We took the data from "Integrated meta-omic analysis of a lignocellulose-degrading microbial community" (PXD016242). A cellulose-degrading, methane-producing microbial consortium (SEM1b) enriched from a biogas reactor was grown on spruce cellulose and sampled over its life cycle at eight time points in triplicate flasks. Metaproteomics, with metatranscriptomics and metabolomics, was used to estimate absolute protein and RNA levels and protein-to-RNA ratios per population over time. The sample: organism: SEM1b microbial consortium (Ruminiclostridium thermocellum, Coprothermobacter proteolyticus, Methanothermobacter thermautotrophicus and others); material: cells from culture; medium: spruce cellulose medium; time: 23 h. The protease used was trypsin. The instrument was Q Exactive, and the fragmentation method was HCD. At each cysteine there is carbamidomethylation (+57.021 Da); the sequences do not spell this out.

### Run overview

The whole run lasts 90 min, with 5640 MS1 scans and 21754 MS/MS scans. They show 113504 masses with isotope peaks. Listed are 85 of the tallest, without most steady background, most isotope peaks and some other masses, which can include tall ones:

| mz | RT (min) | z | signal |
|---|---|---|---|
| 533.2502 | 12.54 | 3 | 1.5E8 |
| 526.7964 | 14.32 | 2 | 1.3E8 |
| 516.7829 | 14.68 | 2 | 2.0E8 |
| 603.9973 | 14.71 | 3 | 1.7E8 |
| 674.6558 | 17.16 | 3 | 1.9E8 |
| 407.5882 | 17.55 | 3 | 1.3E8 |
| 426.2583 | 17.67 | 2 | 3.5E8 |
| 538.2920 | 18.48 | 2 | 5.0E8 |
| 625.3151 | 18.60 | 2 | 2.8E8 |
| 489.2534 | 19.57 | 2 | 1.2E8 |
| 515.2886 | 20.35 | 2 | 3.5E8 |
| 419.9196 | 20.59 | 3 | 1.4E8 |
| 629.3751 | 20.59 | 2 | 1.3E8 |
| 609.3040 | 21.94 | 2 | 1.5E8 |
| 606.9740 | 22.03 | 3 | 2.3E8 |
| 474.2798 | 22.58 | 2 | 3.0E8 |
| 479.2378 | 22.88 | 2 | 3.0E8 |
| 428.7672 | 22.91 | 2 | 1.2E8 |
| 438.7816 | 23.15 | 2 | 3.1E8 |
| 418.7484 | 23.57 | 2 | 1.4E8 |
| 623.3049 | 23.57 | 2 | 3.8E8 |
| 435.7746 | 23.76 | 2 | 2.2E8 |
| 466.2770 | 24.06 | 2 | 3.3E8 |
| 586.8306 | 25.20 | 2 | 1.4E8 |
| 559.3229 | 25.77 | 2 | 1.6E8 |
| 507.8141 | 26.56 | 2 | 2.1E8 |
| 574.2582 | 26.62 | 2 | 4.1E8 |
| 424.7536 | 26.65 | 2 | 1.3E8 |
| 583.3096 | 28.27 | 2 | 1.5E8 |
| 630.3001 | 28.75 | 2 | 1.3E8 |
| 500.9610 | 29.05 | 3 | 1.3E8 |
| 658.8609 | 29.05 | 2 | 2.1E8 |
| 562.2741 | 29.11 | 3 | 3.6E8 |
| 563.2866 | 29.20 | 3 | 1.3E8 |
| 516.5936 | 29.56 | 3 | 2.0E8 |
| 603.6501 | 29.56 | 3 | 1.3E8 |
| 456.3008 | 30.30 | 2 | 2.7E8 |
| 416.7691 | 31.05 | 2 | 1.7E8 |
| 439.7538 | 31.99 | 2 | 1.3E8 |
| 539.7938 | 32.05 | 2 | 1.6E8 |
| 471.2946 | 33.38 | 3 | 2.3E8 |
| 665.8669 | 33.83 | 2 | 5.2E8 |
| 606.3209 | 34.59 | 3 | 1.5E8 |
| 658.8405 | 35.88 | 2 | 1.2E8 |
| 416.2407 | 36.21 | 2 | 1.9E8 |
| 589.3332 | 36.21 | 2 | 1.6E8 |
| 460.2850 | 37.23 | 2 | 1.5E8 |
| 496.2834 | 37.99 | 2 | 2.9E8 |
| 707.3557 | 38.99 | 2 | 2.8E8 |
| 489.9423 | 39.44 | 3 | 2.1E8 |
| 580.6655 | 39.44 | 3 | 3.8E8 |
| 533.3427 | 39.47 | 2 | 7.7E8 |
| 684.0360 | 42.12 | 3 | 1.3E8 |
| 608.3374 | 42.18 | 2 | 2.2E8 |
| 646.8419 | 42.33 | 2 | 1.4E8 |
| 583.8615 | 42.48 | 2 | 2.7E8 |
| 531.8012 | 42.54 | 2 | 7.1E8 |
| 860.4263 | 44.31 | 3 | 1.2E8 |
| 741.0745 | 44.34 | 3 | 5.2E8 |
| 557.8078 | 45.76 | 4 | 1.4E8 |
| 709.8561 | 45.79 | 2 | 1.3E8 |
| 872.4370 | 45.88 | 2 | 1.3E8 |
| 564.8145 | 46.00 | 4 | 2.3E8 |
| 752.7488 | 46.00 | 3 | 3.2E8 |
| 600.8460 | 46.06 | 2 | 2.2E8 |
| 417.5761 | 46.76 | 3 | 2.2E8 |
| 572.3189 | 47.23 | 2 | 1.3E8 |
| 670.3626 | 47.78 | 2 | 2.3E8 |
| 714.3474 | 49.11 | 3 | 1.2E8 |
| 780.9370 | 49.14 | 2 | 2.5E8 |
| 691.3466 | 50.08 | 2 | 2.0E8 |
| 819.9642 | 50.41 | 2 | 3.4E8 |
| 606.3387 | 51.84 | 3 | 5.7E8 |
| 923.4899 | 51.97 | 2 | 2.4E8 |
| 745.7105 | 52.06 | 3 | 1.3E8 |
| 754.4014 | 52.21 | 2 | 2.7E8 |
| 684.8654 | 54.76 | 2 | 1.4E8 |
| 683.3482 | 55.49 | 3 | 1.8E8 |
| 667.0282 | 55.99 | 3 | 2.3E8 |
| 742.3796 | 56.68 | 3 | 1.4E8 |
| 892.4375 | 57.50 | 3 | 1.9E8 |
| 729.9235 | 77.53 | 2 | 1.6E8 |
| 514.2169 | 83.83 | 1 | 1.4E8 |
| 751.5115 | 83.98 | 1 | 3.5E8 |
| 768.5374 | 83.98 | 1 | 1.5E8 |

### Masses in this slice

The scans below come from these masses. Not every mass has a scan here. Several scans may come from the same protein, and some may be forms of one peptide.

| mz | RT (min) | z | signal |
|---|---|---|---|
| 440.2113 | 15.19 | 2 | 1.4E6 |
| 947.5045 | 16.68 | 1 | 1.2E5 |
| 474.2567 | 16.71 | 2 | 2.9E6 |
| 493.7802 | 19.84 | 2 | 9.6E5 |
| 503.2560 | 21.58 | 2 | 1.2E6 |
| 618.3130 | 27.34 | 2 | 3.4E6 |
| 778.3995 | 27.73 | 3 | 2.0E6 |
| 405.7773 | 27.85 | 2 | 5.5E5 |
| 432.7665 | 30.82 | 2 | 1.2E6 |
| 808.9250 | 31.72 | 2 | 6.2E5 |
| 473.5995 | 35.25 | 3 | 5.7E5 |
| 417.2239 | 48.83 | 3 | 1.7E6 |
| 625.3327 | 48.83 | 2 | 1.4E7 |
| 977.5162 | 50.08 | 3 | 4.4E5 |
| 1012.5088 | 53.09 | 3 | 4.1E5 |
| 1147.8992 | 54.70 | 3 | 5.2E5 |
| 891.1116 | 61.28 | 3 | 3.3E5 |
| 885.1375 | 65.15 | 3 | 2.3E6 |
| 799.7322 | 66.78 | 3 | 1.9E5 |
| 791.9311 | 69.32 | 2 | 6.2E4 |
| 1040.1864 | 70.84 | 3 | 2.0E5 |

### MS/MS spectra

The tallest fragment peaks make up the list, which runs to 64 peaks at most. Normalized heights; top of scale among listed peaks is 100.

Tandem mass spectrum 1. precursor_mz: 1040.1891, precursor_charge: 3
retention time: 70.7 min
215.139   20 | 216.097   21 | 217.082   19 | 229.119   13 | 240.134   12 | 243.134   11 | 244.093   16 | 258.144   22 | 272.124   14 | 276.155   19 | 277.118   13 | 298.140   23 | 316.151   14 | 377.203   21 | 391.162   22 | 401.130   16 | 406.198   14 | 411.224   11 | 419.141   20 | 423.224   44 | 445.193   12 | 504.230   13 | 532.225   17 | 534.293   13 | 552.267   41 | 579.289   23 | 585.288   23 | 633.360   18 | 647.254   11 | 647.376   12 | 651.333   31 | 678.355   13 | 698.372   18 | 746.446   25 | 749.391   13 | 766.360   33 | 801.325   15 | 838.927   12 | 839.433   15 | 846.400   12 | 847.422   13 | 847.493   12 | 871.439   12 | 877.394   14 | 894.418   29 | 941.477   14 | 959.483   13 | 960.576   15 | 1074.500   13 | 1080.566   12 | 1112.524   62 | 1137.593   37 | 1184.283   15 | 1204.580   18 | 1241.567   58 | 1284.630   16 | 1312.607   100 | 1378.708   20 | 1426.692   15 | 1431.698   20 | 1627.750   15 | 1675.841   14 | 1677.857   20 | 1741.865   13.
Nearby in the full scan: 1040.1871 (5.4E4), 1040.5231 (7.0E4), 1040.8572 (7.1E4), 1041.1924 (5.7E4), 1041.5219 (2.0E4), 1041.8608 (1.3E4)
Candidates, best first:
- VKEYLLTLSDSELDSIAEAFQDVEFEK, probability 99%
From: Digeranylgeranylglycerophospholipid reductase 1 (MTH_277, O26377, Methanothermobacter thermautotrophicus)
Peak labels:
276.155: y2
423.224: y3
552.267: y4
651.333: y5
766.360: y6
894.418: y7
1112.524: y9
1241.567: y10
1312.607: y11
1627.750: y14
633.360: b5
746.446: b6
847.493: b7
960.576: b8
1378.708: b12
847.422: b15^2
258.144: y2-18
406.198: y3-17
877.394: y7-17
1675.841: b15-18
215.139: int(LT)
216.097: int(QD-28)
217.082: int(SE)
229.119: int(LD)
243.134: int(EL)
244.093: int(QD)
272.124: int(AEA)
277.118: int(EF)
298.140: int(LSD-18)
316.151: int(LSD)
391.162: int(FQD)
419.141: int(SDSE)
445.193: int(DSEL)
534.293: int(KEYL)

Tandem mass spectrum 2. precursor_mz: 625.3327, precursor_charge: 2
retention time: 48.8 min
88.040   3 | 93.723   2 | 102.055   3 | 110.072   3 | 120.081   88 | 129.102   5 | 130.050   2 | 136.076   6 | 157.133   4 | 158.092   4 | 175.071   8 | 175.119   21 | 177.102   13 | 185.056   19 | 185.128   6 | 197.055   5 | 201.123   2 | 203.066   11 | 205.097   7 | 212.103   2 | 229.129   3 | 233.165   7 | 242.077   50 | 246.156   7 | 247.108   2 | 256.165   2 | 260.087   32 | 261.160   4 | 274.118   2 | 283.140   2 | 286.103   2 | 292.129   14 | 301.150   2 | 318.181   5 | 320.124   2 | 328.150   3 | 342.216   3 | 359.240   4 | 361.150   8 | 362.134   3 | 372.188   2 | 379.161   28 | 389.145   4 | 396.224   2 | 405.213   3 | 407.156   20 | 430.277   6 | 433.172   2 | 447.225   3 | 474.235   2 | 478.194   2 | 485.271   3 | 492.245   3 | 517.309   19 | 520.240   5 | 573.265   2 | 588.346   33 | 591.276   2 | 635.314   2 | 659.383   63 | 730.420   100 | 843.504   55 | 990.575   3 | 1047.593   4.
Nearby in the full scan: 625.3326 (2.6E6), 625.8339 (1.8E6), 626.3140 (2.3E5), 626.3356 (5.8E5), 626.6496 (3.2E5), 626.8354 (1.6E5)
Candidates, best first:
- DSGFLAAASALAR, probability 99%
From: Pyrophosphate--fructose 6-phosphate 1-phosphotransferase (pfp, F4LRZ2, Tepidanaerobacter acetatoxydans)
Peak labels:
175.119: y1
246.156: y2
359.240: y3
430.277: y4
517.309: y5
588.346: y6
659.383: y7
730.420: y8
843.504: y9
990.575: y10
1047.593: y11
203.066: b2
260.087: b3
407.156: b4
520.240: b5
591.276: b6
158.092: y1-17
229.129: y2-17
342.216: y3-17
185.056: b2-18
242.077: b3-18
389.145: b4-18
573.265: b6-18
88.040: a1
175.071: a2
379.161: a4
492.245: a5
157.133: int(LA-28)
177.102: int(GF-28)
185.128: int(LA)
205.097: int(GF)
233.165: int(FL-28)
256.165: int(LAA)
261.160: int(FL)
274.118: int(SGF-18)
292.129: int(SGF)
301.150: int(AAAS)
318.181: int(GFL)
405.213: int(SGFL)
120.081: imm(F)

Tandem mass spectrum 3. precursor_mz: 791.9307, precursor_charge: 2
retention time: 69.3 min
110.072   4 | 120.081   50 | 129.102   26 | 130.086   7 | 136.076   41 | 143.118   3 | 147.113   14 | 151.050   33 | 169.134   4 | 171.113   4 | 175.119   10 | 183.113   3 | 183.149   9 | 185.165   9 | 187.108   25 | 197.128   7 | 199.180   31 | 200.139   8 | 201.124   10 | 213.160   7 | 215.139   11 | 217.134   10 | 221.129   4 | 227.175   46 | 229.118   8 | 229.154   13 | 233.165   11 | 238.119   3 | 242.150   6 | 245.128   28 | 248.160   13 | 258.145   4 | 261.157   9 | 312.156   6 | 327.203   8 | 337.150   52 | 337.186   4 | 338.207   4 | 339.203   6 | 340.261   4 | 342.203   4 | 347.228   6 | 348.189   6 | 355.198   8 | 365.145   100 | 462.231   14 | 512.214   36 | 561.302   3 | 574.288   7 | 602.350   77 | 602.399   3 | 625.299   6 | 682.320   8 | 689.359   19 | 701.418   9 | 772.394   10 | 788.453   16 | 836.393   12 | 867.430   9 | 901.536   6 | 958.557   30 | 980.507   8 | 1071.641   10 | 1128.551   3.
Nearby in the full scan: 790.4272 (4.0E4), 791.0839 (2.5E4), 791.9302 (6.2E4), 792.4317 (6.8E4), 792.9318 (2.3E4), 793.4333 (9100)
Candidates, best first: none found

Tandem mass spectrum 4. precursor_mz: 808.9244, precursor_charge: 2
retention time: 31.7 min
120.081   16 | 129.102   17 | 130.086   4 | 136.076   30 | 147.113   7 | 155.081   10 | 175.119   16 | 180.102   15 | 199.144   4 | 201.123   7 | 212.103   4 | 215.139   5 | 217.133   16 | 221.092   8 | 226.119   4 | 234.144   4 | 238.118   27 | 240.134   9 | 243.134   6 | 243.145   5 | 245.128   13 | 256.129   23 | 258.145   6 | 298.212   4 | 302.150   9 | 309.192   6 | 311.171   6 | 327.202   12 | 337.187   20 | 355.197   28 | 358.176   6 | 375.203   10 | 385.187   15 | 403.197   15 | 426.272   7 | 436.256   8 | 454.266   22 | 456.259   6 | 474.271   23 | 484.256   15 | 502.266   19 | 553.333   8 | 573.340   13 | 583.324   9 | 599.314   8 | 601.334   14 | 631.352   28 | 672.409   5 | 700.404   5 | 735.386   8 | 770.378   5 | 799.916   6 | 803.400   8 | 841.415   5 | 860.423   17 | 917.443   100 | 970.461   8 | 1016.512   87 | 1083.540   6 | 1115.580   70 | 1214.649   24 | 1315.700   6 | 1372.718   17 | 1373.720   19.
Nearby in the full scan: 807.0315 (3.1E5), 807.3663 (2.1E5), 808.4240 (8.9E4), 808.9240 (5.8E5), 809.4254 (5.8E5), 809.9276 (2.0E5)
Candidates, best first:
- LGISYIEAGNPGSNPK, probability 85%
- anything else, probability 15%
From: Citramalate synthase (Cthe_2519, A3DIE2, Acetivibrio thermocellus)
Peak labels:
147.113: y1
502.266: y5
599.314: y6
770.378: y8
841.415: y9
970.461: y10
1083.540: y11
1115.580: b11
129.102: y1-18
130.086: y1-17
484.256: y5-18
799.916: precursor-18^2
136.076: imm(Y)

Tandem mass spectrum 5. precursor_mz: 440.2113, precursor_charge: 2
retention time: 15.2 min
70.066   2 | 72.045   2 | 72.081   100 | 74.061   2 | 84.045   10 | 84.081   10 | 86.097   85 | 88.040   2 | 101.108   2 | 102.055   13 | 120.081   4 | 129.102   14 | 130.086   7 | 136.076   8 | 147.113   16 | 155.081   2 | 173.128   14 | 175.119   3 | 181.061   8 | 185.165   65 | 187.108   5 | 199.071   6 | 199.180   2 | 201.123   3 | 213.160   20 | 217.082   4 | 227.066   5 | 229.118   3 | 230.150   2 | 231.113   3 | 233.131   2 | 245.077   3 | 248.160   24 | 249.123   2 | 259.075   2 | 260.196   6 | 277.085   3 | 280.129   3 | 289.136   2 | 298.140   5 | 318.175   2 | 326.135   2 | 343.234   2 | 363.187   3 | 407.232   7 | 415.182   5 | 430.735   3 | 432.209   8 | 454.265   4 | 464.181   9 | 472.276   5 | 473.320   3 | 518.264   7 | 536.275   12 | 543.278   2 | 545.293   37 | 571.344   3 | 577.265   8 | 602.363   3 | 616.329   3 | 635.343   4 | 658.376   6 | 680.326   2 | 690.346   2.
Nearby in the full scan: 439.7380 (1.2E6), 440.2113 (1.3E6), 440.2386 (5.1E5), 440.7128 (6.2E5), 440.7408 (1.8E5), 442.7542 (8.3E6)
Candidates, best first:
- EDVEM[+15.9949]LK, probability 99%
From: Putative S-layer protein (Anamo_1931, I4BZ10, Acetomicrobium mobile)
Peak labels:
147.113: y1
260.196: y2
407.232: y3
536.275: y4
635.343: y5
318.175: y5^2
245.077: b2
129.102: y1-18
130.086: y1-17
343.234: y3-64
472.276: y4-64
518.264: y4-18
571.344: y5-64
227.066: b2-18
326.135: b3-18
102.055: a1
217.082: a2
201.123: int(VE-28)
229.118: int(VE)
259.075: int(EM[+15.9949]-18)
277.085: int(EM[+15.9949])
72.081: imm(V)
84.045: imm(E-18)
84.081: imm(K-17)
86.097: imm(L/I)
88.040: imm(D)
101.108: imm(K)

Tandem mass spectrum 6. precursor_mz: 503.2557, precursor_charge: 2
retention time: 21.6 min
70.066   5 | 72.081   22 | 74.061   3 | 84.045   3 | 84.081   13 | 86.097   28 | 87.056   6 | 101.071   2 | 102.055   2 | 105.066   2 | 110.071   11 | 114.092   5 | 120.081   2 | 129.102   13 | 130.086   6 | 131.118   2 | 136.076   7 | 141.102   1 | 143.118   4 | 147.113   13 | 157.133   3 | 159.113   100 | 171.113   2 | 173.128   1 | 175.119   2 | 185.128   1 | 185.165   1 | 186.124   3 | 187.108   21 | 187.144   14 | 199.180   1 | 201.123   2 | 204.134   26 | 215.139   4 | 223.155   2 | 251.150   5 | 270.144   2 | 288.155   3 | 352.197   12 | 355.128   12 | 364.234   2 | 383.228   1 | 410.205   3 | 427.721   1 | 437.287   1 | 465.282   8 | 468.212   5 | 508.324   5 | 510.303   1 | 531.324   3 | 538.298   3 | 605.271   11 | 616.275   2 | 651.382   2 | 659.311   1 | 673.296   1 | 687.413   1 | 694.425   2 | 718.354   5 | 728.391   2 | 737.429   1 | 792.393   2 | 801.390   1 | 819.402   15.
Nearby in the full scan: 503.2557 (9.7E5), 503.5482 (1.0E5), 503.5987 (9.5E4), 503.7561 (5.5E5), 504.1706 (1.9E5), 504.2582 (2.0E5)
Candidates, best first: unknown

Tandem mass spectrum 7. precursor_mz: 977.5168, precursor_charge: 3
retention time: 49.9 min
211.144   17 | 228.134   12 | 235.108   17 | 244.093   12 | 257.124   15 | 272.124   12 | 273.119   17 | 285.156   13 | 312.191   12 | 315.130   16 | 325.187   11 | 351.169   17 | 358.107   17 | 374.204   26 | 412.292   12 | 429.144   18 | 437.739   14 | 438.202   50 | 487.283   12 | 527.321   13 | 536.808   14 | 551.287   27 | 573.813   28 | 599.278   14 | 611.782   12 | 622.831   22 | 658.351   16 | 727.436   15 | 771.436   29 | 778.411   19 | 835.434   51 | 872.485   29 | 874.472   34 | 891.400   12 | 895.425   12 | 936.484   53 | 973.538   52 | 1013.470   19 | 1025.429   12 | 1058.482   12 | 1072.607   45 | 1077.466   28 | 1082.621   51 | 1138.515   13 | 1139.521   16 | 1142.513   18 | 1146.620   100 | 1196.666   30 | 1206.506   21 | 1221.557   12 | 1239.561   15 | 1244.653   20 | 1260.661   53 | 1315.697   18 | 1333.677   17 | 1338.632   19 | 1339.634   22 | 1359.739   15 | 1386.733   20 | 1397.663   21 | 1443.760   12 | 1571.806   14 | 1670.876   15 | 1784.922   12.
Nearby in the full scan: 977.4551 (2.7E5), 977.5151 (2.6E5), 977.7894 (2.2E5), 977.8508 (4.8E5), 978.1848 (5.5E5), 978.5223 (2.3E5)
Candidates, best first:
- KLVADSLM[+15.9949]VVGDAAGQVNPLTGGGIISGM[+15.9949]K, probability 99%
From: Digeranylgeranylglycerophospholipid reductase 1 (MTH_277, O26377, Methanothermobacter thermautotrophicus)
Peak labels:
351.169: y3
438.202: y4
551.287: y5
778.411: y8
835.434: y9
936.484: y10
1146.620: y12
573.813: y12^2
1260.661: y13
1359.739: y14
412.292: b4
527.321: b5
727.436: b7
874.472: b8
437.739: b8^2
973.538: b9
1072.607: b10
536.808: b10^2
1244.653: b12
622.831: b12^2
1315.697: b13
658.351: b13^2
1386.733: b14
1443.760: b15
1571.806: b16
1670.876: b17
1784.922: b18
374.204: y4-64
771.436: y9-64
872.485: y10-64
1082.621: y12-64
1196.666: y13-64
211.144: int(PL)
228.134: int(QV)
244.093: int(GDA)
257.124: int(AGQ)
272.124: int(VGD)
273.119: int(TGGG)
285.156: int(GQV)
312.191: int(PLT)
315.130: int(GDAA)
325.187: int(NPL)

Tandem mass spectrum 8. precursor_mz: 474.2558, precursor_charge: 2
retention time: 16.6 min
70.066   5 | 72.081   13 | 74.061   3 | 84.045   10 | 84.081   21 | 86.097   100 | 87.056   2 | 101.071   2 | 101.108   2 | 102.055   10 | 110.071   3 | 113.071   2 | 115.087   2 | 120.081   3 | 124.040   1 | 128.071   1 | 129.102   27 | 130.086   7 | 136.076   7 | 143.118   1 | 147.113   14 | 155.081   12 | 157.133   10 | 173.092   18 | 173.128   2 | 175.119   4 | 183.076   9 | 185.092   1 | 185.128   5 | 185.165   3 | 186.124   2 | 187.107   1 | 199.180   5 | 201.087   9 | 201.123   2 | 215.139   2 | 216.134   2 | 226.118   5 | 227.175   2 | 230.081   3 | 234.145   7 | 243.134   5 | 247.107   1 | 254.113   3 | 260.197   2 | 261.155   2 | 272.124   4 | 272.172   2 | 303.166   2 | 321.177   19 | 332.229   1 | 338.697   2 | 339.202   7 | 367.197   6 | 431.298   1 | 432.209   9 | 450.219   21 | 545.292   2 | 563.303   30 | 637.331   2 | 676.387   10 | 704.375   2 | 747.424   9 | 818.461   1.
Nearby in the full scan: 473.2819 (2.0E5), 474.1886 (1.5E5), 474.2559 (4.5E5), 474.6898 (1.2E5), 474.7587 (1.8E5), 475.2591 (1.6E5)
Candidates, best first:
- EAALIESSK, probability 99%
From: Phosphoribosylamine--glycine ligase (purD, L7VQL0, Thermoclostridium stercorarium)
Peak labels:
147.113: y1
234.145: y2
321.177: y3
450.219: y4
563.303: y5
676.387: y6
338.697: y6^2
747.424: y7
818.461: y8
201.087: b2
272.124: b3
129.102: y1-18
130.086: y1-17
216.134: y2-18
303.166: y3-18
432.209: y4-18
545.292: y5-18
183.076: b2-18
254.113: b3-18
367.197: b4-18
102.055: a1
173.092: a2
157.133: int(AL-28)
185.128: int(AL)
199.180: int(LI-28)
215.139: int(IE-28)
227.175: int(LI)
243.134: int(IE)
84.045: imm(E-18)
84.081: imm(K-17)
86.097: imm(L/I)
101.108: imm(K)

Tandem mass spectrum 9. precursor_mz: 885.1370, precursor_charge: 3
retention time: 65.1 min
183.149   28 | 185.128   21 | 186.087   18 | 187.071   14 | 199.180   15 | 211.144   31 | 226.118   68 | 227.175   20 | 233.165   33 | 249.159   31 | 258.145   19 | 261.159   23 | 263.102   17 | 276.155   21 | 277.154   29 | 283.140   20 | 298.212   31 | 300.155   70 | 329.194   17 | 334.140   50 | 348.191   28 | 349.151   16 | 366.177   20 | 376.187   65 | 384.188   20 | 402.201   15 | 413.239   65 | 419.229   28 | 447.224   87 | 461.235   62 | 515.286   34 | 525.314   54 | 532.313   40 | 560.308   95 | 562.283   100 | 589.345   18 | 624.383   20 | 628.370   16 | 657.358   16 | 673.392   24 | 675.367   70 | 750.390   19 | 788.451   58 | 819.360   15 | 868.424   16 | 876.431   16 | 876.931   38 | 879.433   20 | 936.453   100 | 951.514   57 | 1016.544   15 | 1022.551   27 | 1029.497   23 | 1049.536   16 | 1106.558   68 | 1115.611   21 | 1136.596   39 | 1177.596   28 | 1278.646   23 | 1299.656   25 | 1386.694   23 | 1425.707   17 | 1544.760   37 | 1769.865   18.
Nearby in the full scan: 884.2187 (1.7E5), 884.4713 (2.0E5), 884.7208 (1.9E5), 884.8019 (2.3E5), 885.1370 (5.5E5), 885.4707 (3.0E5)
Candidates, best first:
- LFDALIPLPEGTSYNAYLITGQEK, probability 99%
From: Nitric oxide reductase (Type A flavoprotein FprA) (FMNprotein fprA) (Flavoprotein A) (COPRO5265_0164, B5Y6Y8, Coprothermobacter proteolyticus)
Peak labels:
276.155: y2
461.235: y4
562.283: y5
675.367: y6
788.451: y7
951.514: y8
1022.551: y9
1136.596: y10
1299.656: y11
1386.694: y12
1544.760: y14
261.159: b2
376.187: b3
447.224: b4
560.308: b5
673.392: b6
258.145: y2-18
657.358: y6-18
876.931: y16-18^2
233.165: a2
348.191: a3
419.229: a4
532.313: a5
183.149: int(IP-28)
185.128: int(AL)
186.087: int(NA)
187.071: int(DA)
199.180: int(LI-28)
211.144: int(IP)
227.175: int(LI)
249.159: int(YL-28)
263.102: int(FD)
277.154: int(YL)
298.212: int(ALI)
300.155: int(DAL)
334.140: int(FDA)
349.151: int(YNA)
413.239: int(DALI)

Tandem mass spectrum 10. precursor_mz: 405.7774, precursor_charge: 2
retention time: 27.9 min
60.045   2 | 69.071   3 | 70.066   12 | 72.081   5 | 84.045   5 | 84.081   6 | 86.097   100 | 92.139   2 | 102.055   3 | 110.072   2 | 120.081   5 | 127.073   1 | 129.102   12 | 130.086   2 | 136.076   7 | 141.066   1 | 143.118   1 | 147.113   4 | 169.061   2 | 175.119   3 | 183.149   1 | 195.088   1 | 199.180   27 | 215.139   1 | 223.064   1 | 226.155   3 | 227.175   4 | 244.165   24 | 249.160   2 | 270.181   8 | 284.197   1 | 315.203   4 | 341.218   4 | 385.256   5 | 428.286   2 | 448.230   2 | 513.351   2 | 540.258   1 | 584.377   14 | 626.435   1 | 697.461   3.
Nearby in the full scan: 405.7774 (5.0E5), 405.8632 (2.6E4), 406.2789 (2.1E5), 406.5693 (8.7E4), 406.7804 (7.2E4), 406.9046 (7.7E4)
Candidates, best first:
- LGLLGLPK, probability 35%
- LLGLGLPK, probability 25%
- anything else, probability 40%
From: TRAP transporter, 4TM/12TM fusion protein (Anamo_0929, I4BWA0, Acetomicrobium mobile), if the peptide is right
Peak labels (first sequence):
147.113: y1
244.165: y2
697.461: y7
284.197: b3
129.102: y1-18
130.086: y1-17
226.155: y2-18
143.118: a2
199.180: int(LL-28)
227.175: int(LL)
341.218: int(GLLG)
70.066: imm(P)
84.081: imm(K-17)
86.097: imm(L/I)

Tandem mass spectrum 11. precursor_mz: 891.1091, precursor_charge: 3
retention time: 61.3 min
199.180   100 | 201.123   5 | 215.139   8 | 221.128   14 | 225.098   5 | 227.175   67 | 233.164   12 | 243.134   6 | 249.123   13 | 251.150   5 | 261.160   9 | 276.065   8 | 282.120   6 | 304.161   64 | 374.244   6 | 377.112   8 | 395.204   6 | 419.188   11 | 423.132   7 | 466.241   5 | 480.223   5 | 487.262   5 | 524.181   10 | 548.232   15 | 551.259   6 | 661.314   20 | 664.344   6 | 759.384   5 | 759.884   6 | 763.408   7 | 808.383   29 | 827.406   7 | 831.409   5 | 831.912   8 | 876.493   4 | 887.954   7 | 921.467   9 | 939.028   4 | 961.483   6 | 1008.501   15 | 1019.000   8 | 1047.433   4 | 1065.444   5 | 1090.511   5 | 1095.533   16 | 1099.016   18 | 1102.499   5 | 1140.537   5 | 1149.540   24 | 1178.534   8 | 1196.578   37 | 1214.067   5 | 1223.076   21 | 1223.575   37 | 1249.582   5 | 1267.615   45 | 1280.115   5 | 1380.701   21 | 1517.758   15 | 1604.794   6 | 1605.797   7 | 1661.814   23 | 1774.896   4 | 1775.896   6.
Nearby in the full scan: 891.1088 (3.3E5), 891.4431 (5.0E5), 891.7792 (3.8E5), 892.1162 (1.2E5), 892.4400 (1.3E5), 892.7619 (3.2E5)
Candidates, best first:
- LLFTCDFLGSHLATSSLFIEDER, probability 99%
From: Nitric oxide reductase (Type A flavoprotein FprA) (FMNprotein fprA) (Flavoprotein A) (COPRO5265_0164, B5Y6Y8, Coprothermobacter proteolyticus)
Peak labels:
304.161: y2
419.188: y3
548.232: y4
661.314: y5
808.383: y6
921.467: y7
1008.501: y8
1095.533: y9
1196.578: y10
1267.615: y11
1380.701: y12
1517.758: y13
759.384: y13^2
1604.794: y14
1661.814: y15
831.409: y15^2
1774.896: y16
887.954: y16^2
961.483: y17^2
1019.000: y18^2
1099.016: y19^2
1149.540: y20^2
1223.076: y21^2
227.175: b2
374.244: b3
1090.511: y19-17^2
1140.537: y20-18^2
1214.067: y21-18^2
199.180: a2
201.123: int(SL)
215.139: int(IE-28)
221.128: int(FT-28)
225.098: int(SH)
233.164: int(LF-28)
243.134: int(IE)
249.123: int(FT)
251.150: int(HL)
261.160: int(LF)
276.065: int(CD)
282.120: int(GSH)
377.112: int(TCD)
395.204: int(LGSH)
423.132: int(CDF)
524.181: int(FTCD)
759.884: y13^2 M+1
831.912: y15^2 M+1
1223.575: y21^2 M+1
1605.797: y14 M+1
1775.896: y16 M+1

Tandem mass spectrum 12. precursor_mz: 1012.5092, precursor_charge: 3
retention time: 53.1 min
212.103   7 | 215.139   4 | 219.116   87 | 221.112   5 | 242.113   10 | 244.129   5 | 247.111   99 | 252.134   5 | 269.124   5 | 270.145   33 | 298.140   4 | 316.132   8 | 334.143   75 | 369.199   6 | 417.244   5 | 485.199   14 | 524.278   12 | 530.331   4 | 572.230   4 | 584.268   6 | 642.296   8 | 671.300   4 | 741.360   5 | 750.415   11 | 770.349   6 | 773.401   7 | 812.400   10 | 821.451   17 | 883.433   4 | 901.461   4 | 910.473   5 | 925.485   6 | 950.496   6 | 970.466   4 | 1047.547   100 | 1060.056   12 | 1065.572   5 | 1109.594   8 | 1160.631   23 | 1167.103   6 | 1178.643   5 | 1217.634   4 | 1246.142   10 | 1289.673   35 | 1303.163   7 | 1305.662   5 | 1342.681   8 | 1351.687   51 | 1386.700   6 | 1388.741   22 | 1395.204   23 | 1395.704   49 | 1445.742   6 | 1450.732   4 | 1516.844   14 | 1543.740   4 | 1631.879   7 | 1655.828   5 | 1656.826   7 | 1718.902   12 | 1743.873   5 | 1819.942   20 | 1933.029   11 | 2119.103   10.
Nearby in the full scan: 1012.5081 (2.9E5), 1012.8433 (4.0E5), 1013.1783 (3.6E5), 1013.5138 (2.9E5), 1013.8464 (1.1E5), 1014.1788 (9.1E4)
Candidates, best first:
- M[+15.9949]VSPNGTDVWLTSDKVELPEAGYILER, probability 99%
From: Digeranylgeranylglycerophospholipid reductase 1 (MTH_277, O26377, Methanothermobacter thermautotrophicus)
Peak labels:
417.244: y3
530.331: y4
750.415: y6
821.451: y7
950.496: y8
1047.547: y9
524.278: y9^2
1160.631: y10
1289.673: y11
1388.741: y12
1516.844: y13
1631.879: y14
1718.902: y15
1819.942: y16
910.473: y16^2
1933.029: y17
2119.103: y18
1060.056: y18^2
1109.594: y19^2
1167.103: y20^2
1217.634: y21^2
1246.142: y22^2
1303.163: y23^2
1351.687: y24^2
1395.204: y25^2
247.111: b2
334.143: b3
901.461: y16-18^2
1342.681: y24-18^2
1386.700: y25-17^2
270.145: b3-64
316.132: b3-18
219.116: a2
212.103: int(PN)
215.139: int(LT)
244.129: int(DK)
269.124: int(PNG)
298.140: int(PEA)
485.199: int(PNGTD)
584.268: int(PNGTDV)
1395.704: y25^2 M+1

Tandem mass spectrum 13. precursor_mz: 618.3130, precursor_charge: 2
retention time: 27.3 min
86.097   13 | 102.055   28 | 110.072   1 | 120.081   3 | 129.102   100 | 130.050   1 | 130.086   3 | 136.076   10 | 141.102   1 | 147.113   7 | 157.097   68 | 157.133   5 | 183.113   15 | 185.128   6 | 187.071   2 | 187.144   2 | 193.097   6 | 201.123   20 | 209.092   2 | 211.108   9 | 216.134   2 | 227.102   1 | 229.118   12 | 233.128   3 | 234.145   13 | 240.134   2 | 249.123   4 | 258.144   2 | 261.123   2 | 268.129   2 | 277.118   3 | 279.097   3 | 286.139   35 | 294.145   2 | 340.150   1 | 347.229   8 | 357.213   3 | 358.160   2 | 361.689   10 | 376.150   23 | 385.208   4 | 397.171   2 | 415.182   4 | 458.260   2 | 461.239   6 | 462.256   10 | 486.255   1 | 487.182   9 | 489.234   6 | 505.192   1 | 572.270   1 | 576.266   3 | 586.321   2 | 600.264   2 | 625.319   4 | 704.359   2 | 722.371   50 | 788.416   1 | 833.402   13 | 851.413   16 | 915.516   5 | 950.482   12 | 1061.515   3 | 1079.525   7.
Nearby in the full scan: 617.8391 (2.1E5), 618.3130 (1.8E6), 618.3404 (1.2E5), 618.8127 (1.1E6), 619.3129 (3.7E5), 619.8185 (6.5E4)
Candidates, best first:
- GVEVQ[+0.9840]PYDISK, probability 99%
From: Nitric oxide reductase (Type A flavoprotein FprA) (FMNprotein fprA) (Flavoprotein A) (COPRO5265_0164, B5Y6Y8, Coprothermobacter proteolyticus)
Peak labels:
147.113: y1
234.145: y2
347.229: y3
462.256: y4
625.319: y5
722.371: y6
361.689: y6^2
851.413: y7
950.482: y8
1079.525: y9
157.097: b2
286.139: b3
385.208: b4
130.086: y1-17
216.134: y2-18
704.359: y6-18
833.402: y7-18
1061.515: y9-18
268.129: b3-18
129.102: a2
258.144: a3
357.213: a4
183.113: int(IS-18)
201.123: int(IS)
211.108: int(VE-18)
227.102: int(Q[+0.9840]P)
229.118: int(VE)
233.128: int(PY-28)
261.123: int(PY)
279.097: int(YD)
340.150: int(EVQ[+0.9840]-18)
358.160: int(EVQ[+0.9840])
376.150: int(PYD)
489.234: int(VQ[+0.9840]PY)
505.192: int(Q[+0.9840]PYD)
576.266: int(PYDIS)
86.097: imm(L/I)
102.055: imm(E)
136.076: imm(Y)

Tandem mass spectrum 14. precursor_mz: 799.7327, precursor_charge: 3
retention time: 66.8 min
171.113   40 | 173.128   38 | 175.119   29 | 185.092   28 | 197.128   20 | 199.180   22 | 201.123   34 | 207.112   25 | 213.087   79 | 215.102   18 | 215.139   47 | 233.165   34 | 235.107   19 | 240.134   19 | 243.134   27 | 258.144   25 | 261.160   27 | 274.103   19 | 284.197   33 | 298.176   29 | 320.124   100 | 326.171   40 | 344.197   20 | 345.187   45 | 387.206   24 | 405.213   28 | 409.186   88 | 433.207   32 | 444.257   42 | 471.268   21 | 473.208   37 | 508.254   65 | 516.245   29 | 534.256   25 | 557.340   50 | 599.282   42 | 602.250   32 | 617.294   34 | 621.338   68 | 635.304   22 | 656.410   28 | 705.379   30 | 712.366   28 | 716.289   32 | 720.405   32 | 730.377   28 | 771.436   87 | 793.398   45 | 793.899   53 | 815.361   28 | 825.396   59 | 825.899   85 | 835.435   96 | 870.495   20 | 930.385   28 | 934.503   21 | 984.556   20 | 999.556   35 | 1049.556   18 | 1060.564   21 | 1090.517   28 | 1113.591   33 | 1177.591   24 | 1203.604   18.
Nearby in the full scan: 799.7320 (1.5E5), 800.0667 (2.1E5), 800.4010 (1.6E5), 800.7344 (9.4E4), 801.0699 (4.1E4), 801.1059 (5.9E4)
Candidates, best first: no reliable match

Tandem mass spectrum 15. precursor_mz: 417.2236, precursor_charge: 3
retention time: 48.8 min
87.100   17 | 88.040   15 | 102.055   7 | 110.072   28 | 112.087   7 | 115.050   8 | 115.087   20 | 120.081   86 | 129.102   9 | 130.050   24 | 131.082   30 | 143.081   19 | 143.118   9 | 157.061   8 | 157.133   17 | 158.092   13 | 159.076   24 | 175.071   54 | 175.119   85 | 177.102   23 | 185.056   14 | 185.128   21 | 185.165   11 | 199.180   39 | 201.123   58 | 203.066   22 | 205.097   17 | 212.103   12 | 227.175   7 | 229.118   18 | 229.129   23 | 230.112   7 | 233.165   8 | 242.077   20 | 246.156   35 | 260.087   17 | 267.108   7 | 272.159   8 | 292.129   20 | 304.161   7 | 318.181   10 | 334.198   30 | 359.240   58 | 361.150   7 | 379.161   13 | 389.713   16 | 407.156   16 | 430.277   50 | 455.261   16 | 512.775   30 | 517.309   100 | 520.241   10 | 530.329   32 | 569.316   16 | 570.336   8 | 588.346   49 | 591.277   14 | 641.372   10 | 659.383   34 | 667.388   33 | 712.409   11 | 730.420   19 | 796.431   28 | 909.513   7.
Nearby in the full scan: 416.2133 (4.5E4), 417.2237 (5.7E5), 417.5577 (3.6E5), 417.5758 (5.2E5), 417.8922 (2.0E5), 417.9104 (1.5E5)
The same neutral mass as scan 2, in a different charge state and at about the same time. The peaks in common include that scan's y1, y2, y3, y4, y5, y6, y7 and y8.
Candidates, best first:
- DSGFLAAASALAR, probability 99%
From: Pyrophosphate--fructose 6-phosphate 1-phosphotransferase (pfp, F4LRZ2, Tepidanaerobacter acetatoxydans)
Peak labels:
175.119: y1
246.156: y2
359.240: y3
430.277: y4
517.309: y5
588.346: y6
659.383: y7
730.420: y8
203.066: b2
260.087: b3
407.156: b4
520.241: b5
591.277: b6
158.092: y1-17
229.129: y2-17
570.336: y6-18
641.372: y7-18
712.409: y8-18
185.056: b2-18
242.077: b3-18
88.040: a1
175.071: a2
379.161: a4
115.087: int(AA-28)
131.082: int(AS-28)
143.081: int(AA)
157.133: int(LA-28)
159.076: int(AS)
177.102: int(GF-28)
185.128: int(LA)
205.097: int(GF)
212.103: int(AAS-18)
230.112: int(AAS)
272.159: int(SAL)
292.129: int(SGF)
318.181: int(GFL)
112.087: imm(R-17)
120.081: imm(F)
Probably mixed in: ILDIEHLLER, 3+, precursor 417.58. Ions: b2 227.175, y2 304.161, y4 530.329, y5 667.388, y6 796.431, y7 909.513

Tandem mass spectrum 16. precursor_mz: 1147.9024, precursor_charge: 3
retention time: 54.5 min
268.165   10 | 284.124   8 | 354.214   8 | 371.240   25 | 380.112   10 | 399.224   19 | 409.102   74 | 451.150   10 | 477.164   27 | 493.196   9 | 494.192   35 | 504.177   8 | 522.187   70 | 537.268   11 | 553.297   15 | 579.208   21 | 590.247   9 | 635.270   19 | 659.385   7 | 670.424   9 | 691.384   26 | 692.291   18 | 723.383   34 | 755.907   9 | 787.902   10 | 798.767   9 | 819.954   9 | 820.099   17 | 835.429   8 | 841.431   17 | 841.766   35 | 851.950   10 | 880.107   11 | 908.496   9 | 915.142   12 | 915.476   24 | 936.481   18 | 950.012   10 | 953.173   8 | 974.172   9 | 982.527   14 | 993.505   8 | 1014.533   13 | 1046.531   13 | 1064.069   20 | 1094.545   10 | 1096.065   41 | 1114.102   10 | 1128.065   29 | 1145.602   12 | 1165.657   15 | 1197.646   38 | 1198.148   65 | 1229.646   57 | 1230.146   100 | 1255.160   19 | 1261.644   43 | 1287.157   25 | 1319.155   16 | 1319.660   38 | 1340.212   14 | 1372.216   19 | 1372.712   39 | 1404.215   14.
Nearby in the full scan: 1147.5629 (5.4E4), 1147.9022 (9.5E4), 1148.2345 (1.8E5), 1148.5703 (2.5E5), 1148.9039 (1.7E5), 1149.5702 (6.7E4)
Candidates, best first: none found

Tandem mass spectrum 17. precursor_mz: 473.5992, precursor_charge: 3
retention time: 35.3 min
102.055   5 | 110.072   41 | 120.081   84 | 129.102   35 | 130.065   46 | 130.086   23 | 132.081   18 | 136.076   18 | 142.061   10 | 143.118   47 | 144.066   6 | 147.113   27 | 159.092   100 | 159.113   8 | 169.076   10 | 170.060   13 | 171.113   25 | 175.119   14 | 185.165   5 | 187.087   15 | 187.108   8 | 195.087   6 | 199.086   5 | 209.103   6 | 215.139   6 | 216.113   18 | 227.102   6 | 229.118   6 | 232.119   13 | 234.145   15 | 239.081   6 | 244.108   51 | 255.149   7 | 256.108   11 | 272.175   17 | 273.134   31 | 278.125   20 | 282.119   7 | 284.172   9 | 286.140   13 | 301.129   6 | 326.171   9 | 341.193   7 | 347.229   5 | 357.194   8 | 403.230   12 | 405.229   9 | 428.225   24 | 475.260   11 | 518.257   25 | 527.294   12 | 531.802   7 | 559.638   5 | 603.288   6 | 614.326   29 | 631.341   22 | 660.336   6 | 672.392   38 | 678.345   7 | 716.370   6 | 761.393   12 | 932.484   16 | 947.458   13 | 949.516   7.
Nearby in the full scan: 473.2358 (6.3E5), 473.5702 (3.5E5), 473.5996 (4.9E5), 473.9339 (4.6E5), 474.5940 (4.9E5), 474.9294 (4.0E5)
Candidates, best first: none found

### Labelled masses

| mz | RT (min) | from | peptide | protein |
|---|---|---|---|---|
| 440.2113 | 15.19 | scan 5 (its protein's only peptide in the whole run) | EDVEM[+15.9949]LK | Putative S-layer protein (I4BZ10) (rests on one peptide) |
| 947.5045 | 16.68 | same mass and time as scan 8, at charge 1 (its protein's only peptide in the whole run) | EAALIESSK | purD (rests on one peptide) |
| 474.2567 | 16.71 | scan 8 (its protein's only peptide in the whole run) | EAALIESSK | purD (rests on one peptide) |
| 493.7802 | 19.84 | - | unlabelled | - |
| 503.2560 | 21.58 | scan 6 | unlabelled | - |
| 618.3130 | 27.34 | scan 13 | GVEVQ[+0.9840]PYDISK | Nitric oxide reductase (Type A flavoprotein FprA) (FMNprotein fprA) (Flavoprotein A) (B5Y6Y8) |
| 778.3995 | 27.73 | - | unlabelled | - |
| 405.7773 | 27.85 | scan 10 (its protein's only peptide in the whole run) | LGLLGLPK (only a guess) | TRAP transporter, 4TM/12TM fusion protein (I4BWA0), if the peptide is right (rests on one peptide) |
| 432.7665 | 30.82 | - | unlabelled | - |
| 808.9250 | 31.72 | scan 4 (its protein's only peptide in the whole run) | LGISYIEAGNPGSNPK | Citramalate synthase (A3DIE2) (rests on one peptide) |
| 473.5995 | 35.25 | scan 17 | unlabelled | - |
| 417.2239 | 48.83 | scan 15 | DSGFLAAASALAR | pfp |
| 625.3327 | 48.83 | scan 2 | DSGFLAAASALAR | pfp |
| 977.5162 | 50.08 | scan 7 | KLVADSLM[+15.9949]VVGDAAGQVNPLTGGGIISGM[+15.9949]K | MTH_277 |
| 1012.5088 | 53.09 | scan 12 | M[+15.9949]VSPNGTDVWLTSDKVELPEAGYILER | MTH_277 |
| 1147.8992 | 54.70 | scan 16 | unlabelled | - |
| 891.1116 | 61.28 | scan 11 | LLFTCDFLGSHLATSSLFIEDER | Nitric oxide reductase (Type A flavoprotein FprA) (FMNprotein fprA) (Flavoprotein A) (B5Y6Y8) |
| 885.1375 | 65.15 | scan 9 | LFDALIPLPEGTSYNAYLITGQEK | Nitric oxide reductase (Type A flavoprotein FprA) (FMNprotein fprA) (Flavoprotein A) (B5Y6Y8) |
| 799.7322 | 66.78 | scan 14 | unlabelled | - |
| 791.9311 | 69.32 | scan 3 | unlabelled | - |
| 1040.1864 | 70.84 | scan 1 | VKEYLLTLSDSELDSIAEAFQDVEFEK | MTH_277 |

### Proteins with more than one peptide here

- Scans 1, 7 and 12: 3 peptides of Digeranylgeranylglycerophospholipid reductase 1 (MTH_277, O26377, Methanothermobacter thermautotrophicus). These scans cover residues 78-104, 273-302 and 346-372 of its 397 residues.
- Scans 9, 11 and 13: 3 peptides of Nitric oxide reductase (Type A flavoprotein FprA) (FMNprotein fprA) (Flavoprotein A) (COPRO5265_0164, B5Y6Y8, Coprothermobacter proteolyticus). These scans cover residues 22-45, 158-180 and 272-282 of its 393 residues.